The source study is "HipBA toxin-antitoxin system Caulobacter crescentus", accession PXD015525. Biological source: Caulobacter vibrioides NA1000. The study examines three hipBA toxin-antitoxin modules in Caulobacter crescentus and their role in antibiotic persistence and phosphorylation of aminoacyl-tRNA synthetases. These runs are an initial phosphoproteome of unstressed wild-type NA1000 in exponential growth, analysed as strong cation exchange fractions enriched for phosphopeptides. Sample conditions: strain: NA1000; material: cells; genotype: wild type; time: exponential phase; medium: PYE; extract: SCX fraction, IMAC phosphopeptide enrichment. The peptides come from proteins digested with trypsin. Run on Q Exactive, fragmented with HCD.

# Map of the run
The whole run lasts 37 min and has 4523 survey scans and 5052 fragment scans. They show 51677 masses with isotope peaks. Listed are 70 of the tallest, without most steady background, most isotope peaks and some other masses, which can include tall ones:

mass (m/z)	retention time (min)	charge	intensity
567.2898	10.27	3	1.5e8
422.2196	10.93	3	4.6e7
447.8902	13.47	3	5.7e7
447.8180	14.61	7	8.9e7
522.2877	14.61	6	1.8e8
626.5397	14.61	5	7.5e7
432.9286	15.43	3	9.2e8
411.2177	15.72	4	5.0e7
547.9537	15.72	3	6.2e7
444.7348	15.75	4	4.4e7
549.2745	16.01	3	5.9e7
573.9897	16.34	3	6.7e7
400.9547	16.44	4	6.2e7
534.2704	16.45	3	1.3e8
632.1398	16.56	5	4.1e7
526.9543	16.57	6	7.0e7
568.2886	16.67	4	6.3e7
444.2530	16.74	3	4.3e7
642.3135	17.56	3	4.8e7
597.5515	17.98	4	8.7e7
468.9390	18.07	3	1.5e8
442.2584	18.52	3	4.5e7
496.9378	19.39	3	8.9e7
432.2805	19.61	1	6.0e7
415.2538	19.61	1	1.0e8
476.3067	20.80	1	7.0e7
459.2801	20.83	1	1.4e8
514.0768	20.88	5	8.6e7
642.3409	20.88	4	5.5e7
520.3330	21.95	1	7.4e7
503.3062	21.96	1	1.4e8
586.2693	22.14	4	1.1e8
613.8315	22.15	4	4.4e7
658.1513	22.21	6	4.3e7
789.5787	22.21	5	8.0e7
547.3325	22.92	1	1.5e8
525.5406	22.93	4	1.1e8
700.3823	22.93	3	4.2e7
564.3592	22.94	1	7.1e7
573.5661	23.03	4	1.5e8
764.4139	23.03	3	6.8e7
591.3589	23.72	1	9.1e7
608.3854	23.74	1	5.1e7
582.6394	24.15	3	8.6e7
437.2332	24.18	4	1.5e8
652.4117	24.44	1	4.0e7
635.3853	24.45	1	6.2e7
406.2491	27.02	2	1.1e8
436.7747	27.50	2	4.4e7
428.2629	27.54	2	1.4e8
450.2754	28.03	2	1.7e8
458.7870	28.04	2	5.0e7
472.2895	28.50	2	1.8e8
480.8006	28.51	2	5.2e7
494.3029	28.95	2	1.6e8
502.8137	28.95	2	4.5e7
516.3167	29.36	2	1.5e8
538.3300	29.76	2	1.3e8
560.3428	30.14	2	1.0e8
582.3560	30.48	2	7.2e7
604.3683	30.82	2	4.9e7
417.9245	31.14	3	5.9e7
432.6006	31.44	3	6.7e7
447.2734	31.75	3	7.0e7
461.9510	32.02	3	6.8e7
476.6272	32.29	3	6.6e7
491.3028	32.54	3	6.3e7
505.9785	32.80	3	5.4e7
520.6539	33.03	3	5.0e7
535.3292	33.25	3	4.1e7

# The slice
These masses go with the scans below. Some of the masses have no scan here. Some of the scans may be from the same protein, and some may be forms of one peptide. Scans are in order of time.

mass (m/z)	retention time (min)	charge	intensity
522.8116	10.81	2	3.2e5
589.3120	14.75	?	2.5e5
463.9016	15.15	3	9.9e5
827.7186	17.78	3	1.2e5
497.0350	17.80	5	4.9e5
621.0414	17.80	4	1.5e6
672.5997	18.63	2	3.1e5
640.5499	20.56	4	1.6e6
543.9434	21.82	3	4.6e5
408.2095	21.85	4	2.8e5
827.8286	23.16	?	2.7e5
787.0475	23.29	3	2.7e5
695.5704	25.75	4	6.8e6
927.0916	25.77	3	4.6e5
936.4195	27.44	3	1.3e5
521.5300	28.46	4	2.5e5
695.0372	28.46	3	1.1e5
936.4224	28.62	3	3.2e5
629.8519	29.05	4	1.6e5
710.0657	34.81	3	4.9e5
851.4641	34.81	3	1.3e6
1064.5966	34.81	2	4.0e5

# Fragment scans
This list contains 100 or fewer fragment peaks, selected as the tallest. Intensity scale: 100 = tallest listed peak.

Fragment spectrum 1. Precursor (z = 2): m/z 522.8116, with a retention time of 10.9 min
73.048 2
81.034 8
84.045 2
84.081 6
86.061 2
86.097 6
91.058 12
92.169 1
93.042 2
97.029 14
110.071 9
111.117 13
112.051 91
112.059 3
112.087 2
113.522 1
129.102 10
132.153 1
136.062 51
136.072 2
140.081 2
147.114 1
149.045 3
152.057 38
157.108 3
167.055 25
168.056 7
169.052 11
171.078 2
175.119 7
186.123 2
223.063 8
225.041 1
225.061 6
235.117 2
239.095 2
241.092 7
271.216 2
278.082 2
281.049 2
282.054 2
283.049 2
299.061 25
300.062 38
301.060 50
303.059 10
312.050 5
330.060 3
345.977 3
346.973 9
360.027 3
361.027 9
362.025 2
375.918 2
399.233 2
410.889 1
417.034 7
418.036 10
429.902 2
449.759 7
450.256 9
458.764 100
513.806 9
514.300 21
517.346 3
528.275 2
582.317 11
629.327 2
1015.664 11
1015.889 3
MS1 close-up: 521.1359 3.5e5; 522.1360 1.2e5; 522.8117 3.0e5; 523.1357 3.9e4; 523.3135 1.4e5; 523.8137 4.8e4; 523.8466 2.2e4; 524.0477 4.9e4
Call: RIEETLRK (90%)
Source protein: 3-hydroxyisobutyryl-CoA hydrolase (CCNA_01414, A0A0H3C7V7)
Annotation: y_1 (147.114), y_4 (517.346), b_3 (399.233), b_4 (528.275), b_5 (629.327), b_7(2+) (449.759), y_1-H2O (129.102), parent-H2O(2+) (513.806), parent-NH3(2+) (514.300), immonium E-H2O (84.045), immonium K-NH3 (84.081), immonium L/I (86.097), immonium R-NH3 (112.087)

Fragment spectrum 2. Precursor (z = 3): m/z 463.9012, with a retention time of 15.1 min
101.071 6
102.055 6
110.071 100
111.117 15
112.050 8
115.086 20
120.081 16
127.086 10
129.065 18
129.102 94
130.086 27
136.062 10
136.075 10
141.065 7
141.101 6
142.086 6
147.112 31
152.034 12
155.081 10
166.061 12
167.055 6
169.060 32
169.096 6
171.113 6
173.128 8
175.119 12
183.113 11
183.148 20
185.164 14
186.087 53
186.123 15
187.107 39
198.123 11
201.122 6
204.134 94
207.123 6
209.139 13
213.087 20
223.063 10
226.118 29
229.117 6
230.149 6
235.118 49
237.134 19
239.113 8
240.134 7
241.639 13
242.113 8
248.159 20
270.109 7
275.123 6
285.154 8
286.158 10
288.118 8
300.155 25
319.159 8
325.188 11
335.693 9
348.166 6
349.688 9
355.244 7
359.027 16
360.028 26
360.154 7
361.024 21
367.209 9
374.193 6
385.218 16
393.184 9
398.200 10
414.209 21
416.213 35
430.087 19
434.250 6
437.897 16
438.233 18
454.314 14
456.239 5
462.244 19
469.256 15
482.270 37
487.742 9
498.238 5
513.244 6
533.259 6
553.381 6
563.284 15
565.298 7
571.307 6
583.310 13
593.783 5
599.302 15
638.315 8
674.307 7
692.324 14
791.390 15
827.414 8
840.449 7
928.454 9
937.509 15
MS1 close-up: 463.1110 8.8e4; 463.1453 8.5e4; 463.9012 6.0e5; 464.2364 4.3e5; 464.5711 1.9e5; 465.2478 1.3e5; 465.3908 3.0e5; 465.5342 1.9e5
Call: PQVHHVEFPDGK (99%)
Source protein: Adenosylhomocysteinase (ahcY, Q9ABH0)
Annotation: y_1 (147.112), y_2 (204.134), y_3 (319.159), y_4 (416.213), y_5 (563.284), y_6 (692.324), y_7 (791.390), y_8 (928.454), y_9(2+) (533.259), b_2 (226.118), b_3 (325.188), b_4 (462.244), b_5 (599.302), b_5(2+) (300.155), b_6(2+) (349.688), b_7 (827.414), b_7(2+) (414.209), b_8(2+) (487.742), b_10(2+) (593.783), y_1-H2O (129.102), y_1-NH3 (130.086), y_2-H2O (186.123), y_2-NH3 (187.107), y_4-H2O (398.200), y_6-H2O (674.307), y_11-NH3(2+) (638.315), a_2 (198.123), a_4 (434.250), a_5 (571.307), int(PDG) (270.109), int(FPD) (360.154), int(VHH) (374.193), int(HVEF) (513.244), immonium Q (101.071), immonium E (102.055), immonium H (110.071), immonium F (120.081)

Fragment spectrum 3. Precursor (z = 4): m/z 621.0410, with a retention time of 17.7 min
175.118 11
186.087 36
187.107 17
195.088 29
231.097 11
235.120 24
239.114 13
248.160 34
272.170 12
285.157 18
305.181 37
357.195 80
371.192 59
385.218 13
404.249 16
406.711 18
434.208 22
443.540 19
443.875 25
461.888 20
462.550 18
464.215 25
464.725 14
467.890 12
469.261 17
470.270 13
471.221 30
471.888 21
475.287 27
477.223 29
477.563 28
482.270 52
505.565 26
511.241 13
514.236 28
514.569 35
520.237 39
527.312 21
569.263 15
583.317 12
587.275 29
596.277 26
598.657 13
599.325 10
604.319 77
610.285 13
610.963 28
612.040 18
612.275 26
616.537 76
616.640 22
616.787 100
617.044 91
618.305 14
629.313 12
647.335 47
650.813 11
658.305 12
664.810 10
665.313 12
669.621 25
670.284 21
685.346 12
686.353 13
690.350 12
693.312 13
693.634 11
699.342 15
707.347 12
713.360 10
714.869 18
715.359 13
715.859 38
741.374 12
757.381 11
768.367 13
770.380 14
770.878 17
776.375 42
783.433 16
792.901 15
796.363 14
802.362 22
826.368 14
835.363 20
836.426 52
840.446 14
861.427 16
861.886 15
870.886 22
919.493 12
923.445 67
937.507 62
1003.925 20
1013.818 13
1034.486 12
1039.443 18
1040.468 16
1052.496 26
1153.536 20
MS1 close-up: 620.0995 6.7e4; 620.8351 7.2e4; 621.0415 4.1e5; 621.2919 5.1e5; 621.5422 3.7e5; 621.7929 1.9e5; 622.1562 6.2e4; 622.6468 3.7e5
Call: VRFSGGHADYTHTEFEGDAVGTK (99%)
Source protein: TonB-dependent receptor (CCNA_00214, A0A0H3C421)
Annotation: y_2 (248.160), y_3 (305.181), y_4 (404.249), y_5 (475.287), y_7 (647.335), y_8 (776.375), y_9 (923.445), y_10 (1052.496), y_11 (1153.536), y_15(2+) (835.363), y_16(2+) (870.886), y_20(3+) (693.634), b_6 (604.319), b_7 (741.374), b_7(2+) (371.192), b_8(2+) (406.711), b_11(2+) (596.277), b_12(2+) (664.810), b_12(3+) (443.540), b_13(3+) (477.223), b_14(3+) (520.237), b_15(3+) (569.263), b_16(3+) (612.275), b_18(2+) (1003.925), b_18(3+) (669.621), b_19(2+) (1039.443), b_19(3+) (693.312), y_10-H2O (1034.486), y_15-H2O(2+) (826.368), y_16-H2O(2+) (861.886), b_11-H2O(2+) (587.275), parent-H2O(4+) (616.537), parent-NH3(4+) (616.787), int(GH) (195.088), int(TE) (231.097), int(TH) (239.114), b_12(3+) isotope (443.875), parent-NH3(4+) isotope (617.044), b_12(2+) isotope (665.313)

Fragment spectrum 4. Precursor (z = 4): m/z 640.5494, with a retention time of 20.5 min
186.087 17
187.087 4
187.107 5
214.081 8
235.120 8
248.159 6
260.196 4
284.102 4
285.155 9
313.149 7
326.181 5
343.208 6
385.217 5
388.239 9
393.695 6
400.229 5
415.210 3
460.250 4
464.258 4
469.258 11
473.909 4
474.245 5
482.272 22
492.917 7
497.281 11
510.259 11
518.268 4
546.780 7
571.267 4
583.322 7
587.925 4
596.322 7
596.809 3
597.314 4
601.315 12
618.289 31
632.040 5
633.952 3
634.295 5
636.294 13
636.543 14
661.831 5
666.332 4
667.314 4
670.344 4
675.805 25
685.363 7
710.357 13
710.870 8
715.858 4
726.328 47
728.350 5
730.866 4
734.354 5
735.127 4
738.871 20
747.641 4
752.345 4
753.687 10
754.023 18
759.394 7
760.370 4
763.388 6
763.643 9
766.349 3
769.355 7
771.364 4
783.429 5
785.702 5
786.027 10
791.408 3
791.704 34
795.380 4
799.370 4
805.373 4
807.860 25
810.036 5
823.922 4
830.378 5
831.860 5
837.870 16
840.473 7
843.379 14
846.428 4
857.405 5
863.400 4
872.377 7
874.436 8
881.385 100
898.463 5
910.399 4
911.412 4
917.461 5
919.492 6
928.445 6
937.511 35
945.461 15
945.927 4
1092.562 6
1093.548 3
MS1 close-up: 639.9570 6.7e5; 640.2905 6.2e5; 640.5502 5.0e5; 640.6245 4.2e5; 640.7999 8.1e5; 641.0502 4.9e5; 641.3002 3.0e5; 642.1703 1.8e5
Call: WNNRVGFAYTDTDRENYNPAR (99%)
Source protein: Vitamin B12 receptor (CCNA_01826, A0A0H3C7I0)
Annotation: y_3 (343.208), y_6 (734.354), y_7 (863.400), y_8(2+) (510.259), y_10(2+) (618.289), y_11(2+) (675.805), y_12(2+) (726.328), y_13(2+) (807.860), y_14(2+) (843.379), y_19(3+) (753.687), y_20(3+) (791.704), b_4 (571.267), b_5 (670.344), b_7 (874.436), b_8 (945.461), y_3-NH3 (326.181), b_2-NH3 (284.102), b_7-NH3 (857.405), b_8-NH3 (928.445), parent-NH3(4+) (636.294), parent-NH3(4+) isotope (636.543), y_19(3+) isotope (754.023)

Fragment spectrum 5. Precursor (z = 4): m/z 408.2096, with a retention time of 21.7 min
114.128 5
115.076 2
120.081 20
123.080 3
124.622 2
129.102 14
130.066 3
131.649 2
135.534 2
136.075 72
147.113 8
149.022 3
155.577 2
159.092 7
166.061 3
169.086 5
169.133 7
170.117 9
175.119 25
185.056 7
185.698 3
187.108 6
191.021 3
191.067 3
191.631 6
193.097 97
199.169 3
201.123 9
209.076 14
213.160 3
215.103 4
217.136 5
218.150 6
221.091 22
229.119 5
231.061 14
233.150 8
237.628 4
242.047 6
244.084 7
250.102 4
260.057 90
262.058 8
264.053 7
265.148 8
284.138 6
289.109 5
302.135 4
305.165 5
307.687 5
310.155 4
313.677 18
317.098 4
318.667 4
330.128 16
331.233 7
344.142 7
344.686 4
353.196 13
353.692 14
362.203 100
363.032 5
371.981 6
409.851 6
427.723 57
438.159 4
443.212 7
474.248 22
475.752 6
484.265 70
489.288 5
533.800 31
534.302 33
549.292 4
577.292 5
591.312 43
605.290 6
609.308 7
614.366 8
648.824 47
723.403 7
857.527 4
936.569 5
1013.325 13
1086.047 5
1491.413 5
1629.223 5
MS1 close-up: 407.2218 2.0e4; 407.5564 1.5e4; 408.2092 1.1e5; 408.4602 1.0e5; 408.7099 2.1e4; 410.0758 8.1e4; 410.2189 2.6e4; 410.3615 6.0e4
Call: GYIDDVIMPHGTRR (99%)
Source protein: Propionyl-CoA carboxylase beta chain (CCNA_02054, A0A0H3CB02)
Annotation: y_1 (175.119), y_4 (489.288), y_5(2+) (313.677), y_6 (723.403), y_6(2+) (362.203), y_7(2+) (427.723), y_8(2+) (484.265), y_9(2+) (533.800), y_10(2+) (591.312), y_11(2+) (648.824), b_2 (221.091), y_5-NH3(2+) (305.165), y_6-H2O(2+) (353.196), y_6-NH3(2+) (353.692), y_8-NH3(2+) (475.752), a_2 (193.097), int(DV-CO) (187.108), int(ID-CO) (201.123), int(VI) (213.160), int(DV) (215.103), int(ID) (229.119), int(DD) (231.061), int(DDV) (330.128), int(IDD) (344.142), int(IDDV) (443.212), immonium Y (136.075), y_9(2+) isotope (534.302)

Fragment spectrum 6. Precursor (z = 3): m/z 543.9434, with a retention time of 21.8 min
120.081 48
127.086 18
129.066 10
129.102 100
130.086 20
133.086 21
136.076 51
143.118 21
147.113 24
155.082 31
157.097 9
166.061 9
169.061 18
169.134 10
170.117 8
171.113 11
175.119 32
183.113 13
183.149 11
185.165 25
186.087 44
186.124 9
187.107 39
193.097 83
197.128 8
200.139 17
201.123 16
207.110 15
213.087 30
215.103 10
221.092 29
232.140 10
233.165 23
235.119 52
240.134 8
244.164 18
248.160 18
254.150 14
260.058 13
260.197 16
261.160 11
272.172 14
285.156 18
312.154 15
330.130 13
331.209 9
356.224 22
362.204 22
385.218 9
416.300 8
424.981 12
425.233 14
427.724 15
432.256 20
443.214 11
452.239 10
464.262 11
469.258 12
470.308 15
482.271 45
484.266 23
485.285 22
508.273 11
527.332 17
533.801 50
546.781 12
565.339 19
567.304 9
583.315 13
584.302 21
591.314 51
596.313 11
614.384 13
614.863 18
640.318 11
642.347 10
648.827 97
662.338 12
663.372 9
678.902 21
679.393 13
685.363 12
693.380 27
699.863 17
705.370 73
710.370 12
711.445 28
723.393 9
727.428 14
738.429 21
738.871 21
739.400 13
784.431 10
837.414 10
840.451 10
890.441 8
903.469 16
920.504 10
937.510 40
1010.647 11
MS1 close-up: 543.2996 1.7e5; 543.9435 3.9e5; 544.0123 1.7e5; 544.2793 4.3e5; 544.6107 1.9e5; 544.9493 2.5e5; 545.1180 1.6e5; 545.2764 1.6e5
Same neutral mass as scan 5, at another charge and at about the same time. Shared peaks include that scan's y_1, y_6, y_6(2+), y_7(2+), y_8(2+), y_9(2+), y_10(2+) and y_11(2+).
Call: GYIDDVIMPHGTRR (99%)
Source protein: Propionyl-CoA carboxylase beta chain (CCNA_02054, A0A0H3CB02)
Annotation: y_1 (175.119), y_6 (723.393), y_6(2+) (362.204), y_7(2+) (427.724), y_8(2+) (484.266), y_9(2+) (533.801), y_10(2+) (591.314), y_11(2+) (648.827), y_12(2+) (705.370), b_2 (221.092), y_7-NH3 (837.414), y_11-NH3(2+) (640.318), a_2 (193.097), int(DDV) (330.130), int(IDDV) (443.214), int(HGTR) (452.239), immonium Y (136.076)

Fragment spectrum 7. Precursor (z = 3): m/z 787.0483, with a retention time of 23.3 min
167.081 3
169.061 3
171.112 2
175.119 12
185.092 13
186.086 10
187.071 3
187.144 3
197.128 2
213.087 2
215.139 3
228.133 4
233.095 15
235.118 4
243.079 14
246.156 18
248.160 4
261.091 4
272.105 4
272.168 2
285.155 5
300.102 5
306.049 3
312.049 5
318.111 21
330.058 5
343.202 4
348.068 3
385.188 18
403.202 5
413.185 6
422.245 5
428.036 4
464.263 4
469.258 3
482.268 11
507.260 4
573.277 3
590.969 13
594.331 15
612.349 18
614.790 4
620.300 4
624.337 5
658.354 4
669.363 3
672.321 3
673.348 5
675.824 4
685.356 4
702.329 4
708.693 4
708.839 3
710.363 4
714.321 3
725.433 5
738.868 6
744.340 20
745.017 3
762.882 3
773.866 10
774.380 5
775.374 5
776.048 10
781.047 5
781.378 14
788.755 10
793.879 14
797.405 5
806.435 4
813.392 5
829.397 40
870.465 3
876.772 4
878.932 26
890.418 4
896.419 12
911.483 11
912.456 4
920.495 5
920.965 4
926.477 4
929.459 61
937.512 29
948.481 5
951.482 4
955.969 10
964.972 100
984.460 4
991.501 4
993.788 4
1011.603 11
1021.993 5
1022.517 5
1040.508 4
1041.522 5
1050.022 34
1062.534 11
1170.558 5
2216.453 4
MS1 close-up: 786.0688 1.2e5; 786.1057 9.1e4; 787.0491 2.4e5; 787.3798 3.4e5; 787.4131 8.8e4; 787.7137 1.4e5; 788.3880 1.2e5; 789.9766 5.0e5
Call: EMGIATVAVHSEADRNSMWVR (99%)
Source protein: Biotin carboxylase (CCNA_01961, A0A0H3CAS3)
Annotation: y_1 (175.119), y_7 (948.481), y_11(2+) (675.824), y_12(2+) (744.340), y_13(2+) (793.879), y_14(2+) (829.397), y_15(2+) (878.932), y_16(2+) (929.459), y_17(2+) (964.972), y_19(2+) (1050.022), b_2 (261.091), b_3 (318.111), y_6-H2O (774.380), y_17-H2O(2+) (955.969), y_19-NH3(2+) (1041.522), b_2-H2O (243.079), b_3-H2O (300.102), b_4-H2O (413.185), b_10-H2O (991.501), b_15-H2O(2+) (775.374), a_2 (233.095), parent-H2O(3+) (781.047), parent-NH3(3+) (781.378), int(GI) (171.112), int(AD) (187.071)

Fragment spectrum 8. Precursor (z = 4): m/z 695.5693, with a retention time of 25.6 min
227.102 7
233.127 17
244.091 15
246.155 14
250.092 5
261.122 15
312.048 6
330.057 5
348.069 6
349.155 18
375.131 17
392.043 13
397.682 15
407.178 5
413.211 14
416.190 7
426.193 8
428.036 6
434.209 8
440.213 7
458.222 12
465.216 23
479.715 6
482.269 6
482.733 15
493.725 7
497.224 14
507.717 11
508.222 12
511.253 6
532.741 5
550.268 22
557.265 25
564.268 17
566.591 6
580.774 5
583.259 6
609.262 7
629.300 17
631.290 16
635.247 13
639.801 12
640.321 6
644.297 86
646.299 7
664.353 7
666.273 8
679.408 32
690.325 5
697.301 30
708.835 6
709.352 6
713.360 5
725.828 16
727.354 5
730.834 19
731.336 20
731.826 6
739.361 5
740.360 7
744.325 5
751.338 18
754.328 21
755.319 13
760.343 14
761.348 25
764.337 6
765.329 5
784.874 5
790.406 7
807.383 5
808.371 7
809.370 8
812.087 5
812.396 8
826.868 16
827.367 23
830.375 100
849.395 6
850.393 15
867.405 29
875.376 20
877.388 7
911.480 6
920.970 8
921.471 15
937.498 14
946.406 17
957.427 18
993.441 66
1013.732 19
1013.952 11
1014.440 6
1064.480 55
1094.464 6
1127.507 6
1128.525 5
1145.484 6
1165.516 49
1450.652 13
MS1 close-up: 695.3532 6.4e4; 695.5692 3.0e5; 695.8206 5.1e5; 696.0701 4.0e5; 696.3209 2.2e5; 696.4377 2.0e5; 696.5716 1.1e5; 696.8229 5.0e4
Call: IGPGQHYNPYMAGDLTAYWSGSHEK (99%)
Source protein: Cytochrome c1 (CCNA_00507, A0A0H3C704)
Annotation: y_3 (413.211), y_5 (557.265), y_6 (644.297), y_7 (830.375), y_8 (993.441), y_8(2+) (497.224), y_9 (1064.480), y_9(2+) (532.741), y_10 (1165.516), y_10(2+) (583.259), y_11(2+) (639.801), y_12(3+) (465.216), y_13 (1450.652), y_13(2+) (725.828), y_14(2+) (761.348), y_15(2+) (826.868), y_18(2+) (1013.952), b_8 (867.405), b_8(2+) (434.209), b_9(2+) (482.733), b_10 (1127.507), b_10(2+) (564.268), y_7-NH3(2+) (407.178), y_11-NH3(2+) (631.290), b_8-H2O (849.395), int(PY-CO) (233.127), int(AGD) (244.091), int(PY) (261.122), int(MAGD) (375.131), int(PYMAGD) (635.247), int(PGQHYN) (697.301), y_15(2+) isotope (827.367)

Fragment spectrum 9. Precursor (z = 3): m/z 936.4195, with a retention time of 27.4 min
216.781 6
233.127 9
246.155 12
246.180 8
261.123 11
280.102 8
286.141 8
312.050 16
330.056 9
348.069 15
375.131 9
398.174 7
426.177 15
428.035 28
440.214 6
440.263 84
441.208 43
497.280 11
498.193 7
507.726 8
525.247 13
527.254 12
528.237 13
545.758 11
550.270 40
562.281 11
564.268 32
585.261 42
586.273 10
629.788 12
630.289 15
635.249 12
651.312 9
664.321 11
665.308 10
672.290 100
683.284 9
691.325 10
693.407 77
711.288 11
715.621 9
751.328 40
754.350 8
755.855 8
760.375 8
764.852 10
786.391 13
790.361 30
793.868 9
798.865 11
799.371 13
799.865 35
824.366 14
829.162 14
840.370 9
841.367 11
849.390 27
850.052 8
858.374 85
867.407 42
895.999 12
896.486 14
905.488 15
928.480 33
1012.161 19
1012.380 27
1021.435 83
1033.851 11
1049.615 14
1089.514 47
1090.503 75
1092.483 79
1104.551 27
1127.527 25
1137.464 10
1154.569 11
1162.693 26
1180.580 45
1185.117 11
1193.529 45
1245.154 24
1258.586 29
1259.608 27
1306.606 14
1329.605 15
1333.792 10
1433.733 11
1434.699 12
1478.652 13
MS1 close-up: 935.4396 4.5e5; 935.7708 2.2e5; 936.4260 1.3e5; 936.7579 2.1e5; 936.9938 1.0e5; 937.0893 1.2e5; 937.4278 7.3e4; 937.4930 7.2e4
Relative to scan 8, this peptide measures about 27.99 Da heavier. Recurring here: scan 8's b_8, b_10 and b_10(2+). Moved by the same mass: that scan's y_3 to 441.208, y_5 to 585.261, y_6 to 672.290, y_7 to 858.374, y_8 to 1021.435.
Call: IGPGQHYNPYMAGDLTAYWSGSHEK[+27.9949] (85%)
Source protein: Cytochrome c1 (CCNA_00507, A0A0H3C704)
Annotation: y_3 (441.208), y_4 (528.237), y_5 (585.261), y_6 (672.290), y_7 (858.374), y_8 (1021.435), y_9 (1092.483), y_10 (1193.529), y_11 (1306.606), y_13 (1478.652), b_8 (867.407), b_10 (1127.527), b_10(2+) (564.268), b_11 (1258.586), b_11(2+) (629.788), b_12 (1329.605), b_12(2+) (665.308), b_14(2+) (751.328), y_2-H2O (286.141), y_7-H2O (840.370), b_8-H2O (849.390), b_15-H2O(2+) (798.865), b_15-NH3(2+) (799.371), int(PY-CO) (233.127), int(PY) (261.123), int(MAGD) (375.131), int(PYMAGD) (635.249), b_11(2+) isotope (630.289)

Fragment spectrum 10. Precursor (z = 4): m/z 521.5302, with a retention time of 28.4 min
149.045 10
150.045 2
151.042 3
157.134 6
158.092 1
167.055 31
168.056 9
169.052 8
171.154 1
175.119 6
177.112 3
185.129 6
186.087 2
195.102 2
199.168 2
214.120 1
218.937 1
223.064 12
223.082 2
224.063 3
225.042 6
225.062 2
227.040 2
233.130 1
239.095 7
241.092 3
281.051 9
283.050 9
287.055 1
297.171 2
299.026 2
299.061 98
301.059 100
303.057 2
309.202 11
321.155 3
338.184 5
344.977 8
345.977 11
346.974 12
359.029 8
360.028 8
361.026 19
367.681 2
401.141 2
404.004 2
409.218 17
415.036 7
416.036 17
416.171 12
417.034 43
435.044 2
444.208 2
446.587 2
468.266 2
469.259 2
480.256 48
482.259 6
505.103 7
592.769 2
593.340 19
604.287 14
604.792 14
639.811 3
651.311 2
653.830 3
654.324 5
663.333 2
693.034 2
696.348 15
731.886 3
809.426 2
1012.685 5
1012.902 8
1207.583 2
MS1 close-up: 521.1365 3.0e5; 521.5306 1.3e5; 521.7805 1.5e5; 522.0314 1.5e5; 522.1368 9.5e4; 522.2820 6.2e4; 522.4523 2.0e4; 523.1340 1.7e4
Call: LAPDHKFPAGLEDVLAAYR (90%)
Source protein: Acetyl esterase (CCNA_00810, A0A0H3C6L6)
Annotation: y_1 (175.119), y_2 (338.184), y_3 (409.218), y_4 (480.256), y_5 (593.340), y_5(2+) (297.171), b_2 (185.129), b_7 (809.426), b_13(2+) (696.348), y_1-NH3 (158.092), y_2-NH3 (321.155), a_2 (157.134)

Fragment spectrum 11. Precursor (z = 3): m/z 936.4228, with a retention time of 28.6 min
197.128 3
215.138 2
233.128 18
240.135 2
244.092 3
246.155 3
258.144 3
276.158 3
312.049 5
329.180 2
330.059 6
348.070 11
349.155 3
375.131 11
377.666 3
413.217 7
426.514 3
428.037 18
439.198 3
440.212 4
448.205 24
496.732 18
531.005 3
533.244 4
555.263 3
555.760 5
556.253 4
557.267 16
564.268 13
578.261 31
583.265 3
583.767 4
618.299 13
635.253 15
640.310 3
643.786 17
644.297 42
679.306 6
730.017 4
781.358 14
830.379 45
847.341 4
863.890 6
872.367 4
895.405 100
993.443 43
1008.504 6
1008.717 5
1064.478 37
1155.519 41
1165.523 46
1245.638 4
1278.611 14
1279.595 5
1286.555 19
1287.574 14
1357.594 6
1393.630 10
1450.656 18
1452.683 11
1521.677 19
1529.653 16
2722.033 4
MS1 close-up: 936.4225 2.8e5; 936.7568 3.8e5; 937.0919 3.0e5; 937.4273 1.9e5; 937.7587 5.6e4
Relative to scan 8, the neutral mass is about 28.00 Da heavier. Shared peaks include that scan's y_5, y_6, y_7, y_8, y_9, y_10, y_10(2+) and y_13. Moved by the same mass, divided by the ion's charge: that scan's b_8 to 895.405, b_8(2+) to 448.205, b_9(2+) to 496.732, b_10 to 1155.519, b_10(2+) to 578.261.
Call: [+27.9949]-IGPGQHYNPYMAGDLTAYWSGSHEK (80%)
Source protein: Cytochrome c1 (CCNA_00507, A0A0H3C704), if the peptide is right
Annotation: y_2 (276.158), y_3 (413.217), y_5 (557.267), y_6 (644.297), y_7 (830.379), y_8 (993.443), y_9 (1064.478), y_10 (1165.523), y_10(2+) (583.265), y_11 (1278.611), y_12 (1393.630), y_13 (1450.656), y_14 (1521.677), b_6 (618.299), b_7 (781.358), b_8 (895.405), b_8(2+) (448.205), b_9(2+) (496.732), b_10 (1155.519), b_10(2+) (578.261), b_11 (1286.555), b_11(2+) (643.786), b_12 (1357.594), b_12(2+) (679.306), b_14 (1529.653), y_2-H2O (258.144), b_8-H2O(2+) (439.198), b_16-NH3(2+) (863.890), int(LT-H2O) (197.128), int(LT) (215.138), int(AGD) (244.092), int(MAGD) (375.131), y_10(2+) isotope (583.767)

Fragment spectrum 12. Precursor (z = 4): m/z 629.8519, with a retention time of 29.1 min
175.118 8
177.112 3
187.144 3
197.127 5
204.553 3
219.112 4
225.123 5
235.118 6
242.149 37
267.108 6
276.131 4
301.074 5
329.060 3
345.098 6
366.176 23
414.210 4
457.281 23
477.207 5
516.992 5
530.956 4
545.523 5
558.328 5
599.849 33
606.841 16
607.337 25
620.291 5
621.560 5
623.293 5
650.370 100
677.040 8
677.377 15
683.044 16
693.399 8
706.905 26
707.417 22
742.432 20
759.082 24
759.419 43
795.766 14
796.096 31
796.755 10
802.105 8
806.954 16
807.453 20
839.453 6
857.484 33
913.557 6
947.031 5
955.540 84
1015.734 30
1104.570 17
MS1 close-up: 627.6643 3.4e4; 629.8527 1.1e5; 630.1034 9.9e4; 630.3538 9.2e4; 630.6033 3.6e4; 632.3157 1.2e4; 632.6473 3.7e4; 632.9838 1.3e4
Call: LQVEHPVTEAITGIDLVREQIR (99%)
Source protein: Biotin carboxylase (CCNA_01961, A0A0H3CAS3)
Annotation: y_1 (175.118), y_7 (913.557), y_7(2+) (457.281), y_10(2+) (599.849), y_11(2+) (650.370), y_12(2+) (706.905), y_13(2+) (742.432), y_14(2+) (806.954), y_15(2+) (857.484), y_17(2+) (955.540), y_18(3+) (683.044), y_20(3+) (759.082), b_2 (242.149), b_10 (1104.570), y_17-NH3(2+) (947.031), b_2-NH3 (225.123), int(PV) (197.127), int(HP) (235.118), int(EH) (267.108), int(VEH) (366.176), int(REQ) (414.210), y_20(3+) isotope (759.419), y_14(2+) isotope (807.453)

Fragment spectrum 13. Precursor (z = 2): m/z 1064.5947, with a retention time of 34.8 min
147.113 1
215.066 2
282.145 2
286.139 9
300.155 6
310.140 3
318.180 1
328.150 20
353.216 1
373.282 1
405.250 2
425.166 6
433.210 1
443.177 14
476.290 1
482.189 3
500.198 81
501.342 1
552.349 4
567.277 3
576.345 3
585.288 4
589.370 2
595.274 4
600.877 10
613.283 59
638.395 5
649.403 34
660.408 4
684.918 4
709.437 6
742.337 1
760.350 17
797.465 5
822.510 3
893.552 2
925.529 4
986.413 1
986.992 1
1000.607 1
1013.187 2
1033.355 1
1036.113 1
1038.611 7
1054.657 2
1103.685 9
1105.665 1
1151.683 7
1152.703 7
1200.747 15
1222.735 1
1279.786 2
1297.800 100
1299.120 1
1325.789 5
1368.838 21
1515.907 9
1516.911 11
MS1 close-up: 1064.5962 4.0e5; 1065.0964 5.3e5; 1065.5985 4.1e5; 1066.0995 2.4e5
Call: [+27.9949]-GELDGLFAPPPLAIAHQLIK (90%)
Source protein: NAD(+) diphosphatase (CCNA_00267, A0A0H3C5J2)
Annotation: y_1 (147.113), y_3 (373.282), y_4 (501.342), y_5 (638.395), y_6 (709.437), y_8 (893.552), y_10 (1103.685), y_10(2+) (552.349), y_11 (1200.747), y_11(2+) (600.877), y_12 (1297.800), y_12(2+) (649.403), y_13 (1368.838), y_13(2+) (684.918), y_14 (1515.907), b_2 (215.066), b_3 (328.150), b_4 (443.177), b_5 (500.198), b_6 (613.283), b_7 (760.350), b_3-H2O (310.140), b_4-H2O (425.166), b_5-H2O (482.189), b_6-H2O (595.274), b_7-H2O (742.337), a_3 (300.155), a_6 (585.288), int(LDG) (286.139), int(GLF) (318.180), int(PPPL) (405.250), int(DGLF) (433.210), int(PPPLA) (476.290), int(PPPLAI) (589.370), y_14 isotope (1516.911)

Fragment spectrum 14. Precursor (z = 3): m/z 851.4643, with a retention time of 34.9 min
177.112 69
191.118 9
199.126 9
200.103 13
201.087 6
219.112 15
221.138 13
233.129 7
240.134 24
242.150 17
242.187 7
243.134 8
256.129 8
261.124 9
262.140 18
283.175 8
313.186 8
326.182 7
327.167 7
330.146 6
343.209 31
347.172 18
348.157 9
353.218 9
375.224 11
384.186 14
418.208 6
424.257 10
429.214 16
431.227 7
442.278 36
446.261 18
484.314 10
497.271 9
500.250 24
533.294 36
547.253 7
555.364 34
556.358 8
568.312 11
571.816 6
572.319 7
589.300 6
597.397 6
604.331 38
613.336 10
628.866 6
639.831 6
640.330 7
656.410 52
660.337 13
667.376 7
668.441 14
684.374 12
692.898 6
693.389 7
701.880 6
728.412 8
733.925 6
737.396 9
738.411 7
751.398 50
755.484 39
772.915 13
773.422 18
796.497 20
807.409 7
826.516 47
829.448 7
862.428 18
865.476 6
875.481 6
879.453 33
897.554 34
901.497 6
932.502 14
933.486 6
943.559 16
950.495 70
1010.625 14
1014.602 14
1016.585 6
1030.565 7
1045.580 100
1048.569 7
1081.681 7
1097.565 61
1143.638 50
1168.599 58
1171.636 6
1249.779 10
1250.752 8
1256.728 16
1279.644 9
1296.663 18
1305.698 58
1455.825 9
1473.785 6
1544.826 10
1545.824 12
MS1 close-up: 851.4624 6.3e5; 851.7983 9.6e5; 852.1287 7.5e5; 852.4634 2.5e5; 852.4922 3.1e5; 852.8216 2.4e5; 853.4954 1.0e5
Call: none found

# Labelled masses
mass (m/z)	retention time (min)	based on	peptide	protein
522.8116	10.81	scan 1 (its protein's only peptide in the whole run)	RIEETLRK	3-hydroxyisobutyryl-CoA hydrolase (A0A0H3C7V7) (rests on one peptide)
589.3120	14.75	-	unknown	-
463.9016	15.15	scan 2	PQVHHVEFPDGK	ahcY
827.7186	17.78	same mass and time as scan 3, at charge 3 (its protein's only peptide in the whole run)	VRFSGGHADYTHTEFEGDAVGTK	TonB-dependent receptor (A0A0H3C421) (rests on one peptide)
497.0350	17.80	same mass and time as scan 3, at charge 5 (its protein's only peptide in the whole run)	VRFSGGHADYTHTEFEGDAVGTK	TonB-dependent receptor (A0A0H3C421) (rests on one peptide)
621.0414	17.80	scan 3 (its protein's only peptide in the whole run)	VRFSGGHADYTHTEFEGDAVGTK	TonB-dependent receptor (A0A0H3C421) (rests on one peptide)
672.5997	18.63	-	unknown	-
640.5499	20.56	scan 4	WNNRVGFAYTDTDRENYNPAR	Vitamin B12 receptor (A0A0H3C7I0)
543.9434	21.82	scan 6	GYIDDVIMPHGTRR	Propionyl-CoA carboxylase beta chain (A0A0H3CB02)
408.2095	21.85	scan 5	GYIDDVIMPHGTRR	Propionyl-CoA carboxylase beta chain (A0A0H3CB02)
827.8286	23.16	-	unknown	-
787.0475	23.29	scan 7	EMGIATVAVHSEADRNSMWVR	Biotin carboxylase (A0A0H3CAS3)
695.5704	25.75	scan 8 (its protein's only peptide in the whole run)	IGPGQHYNPYMAGDLTAYWSGSHEK	Cytochrome c1 (A0A0H3C704) (rests on one peptide)
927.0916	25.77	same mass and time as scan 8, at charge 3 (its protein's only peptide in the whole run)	IGPGQHYNPYMAGDLTAYWSGSHEK	Cytochrome c1 (A0A0H3C704) (rests on one peptide)
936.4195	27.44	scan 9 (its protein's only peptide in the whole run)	IGPGQHYNPYMAGDLTAYWSGSHEK[+27.9949]	Cytochrome c1 (A0A0H3C704) (rests on one peptide)
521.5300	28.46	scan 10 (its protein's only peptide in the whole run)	LAPDHKFPAGLEDVLAAYR	Acetyl esterase (A0A0H3C6L6) (rests on one peptide)
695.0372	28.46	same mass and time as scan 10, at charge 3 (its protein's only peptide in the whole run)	LAPDHKFPAGLEDVLAAYR	Acetyl esterase (A0A0H3C6L6) (rests on one peptide)
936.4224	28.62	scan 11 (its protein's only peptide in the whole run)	[+27.9949]-IGPGQHYNPYMAGDLTAYWSGSHEK (uncertain)	Cytochrome c1 (A0A0H3C704), if the peptide is right (rests on one peptide)
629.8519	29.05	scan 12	LQVEHPVTEAITGIDLVREQIR	Biotin carboxylase (A0A0H3CAS3)
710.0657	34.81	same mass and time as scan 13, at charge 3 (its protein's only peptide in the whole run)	[+27.9949]-GELDGLFAPPPLAIAHQLIK	NAD(+) diphosphatase (A0A0H3C5J2) (rests on one peptide)
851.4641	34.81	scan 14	unknown	-
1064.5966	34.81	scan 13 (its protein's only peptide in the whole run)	[+27.9949]-GELDGLFAPPPLAIAHQLIK	NAD(+) diphosphatase (A0A0H3C5J2) (rests on one peptide)

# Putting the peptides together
- Scans 7 and 12: 2 peptides of Biotin carboxylase (CCNA_01961, A0A0H3CAS3). These scans cover residues 23-43 and 292-313 of its 448 residues.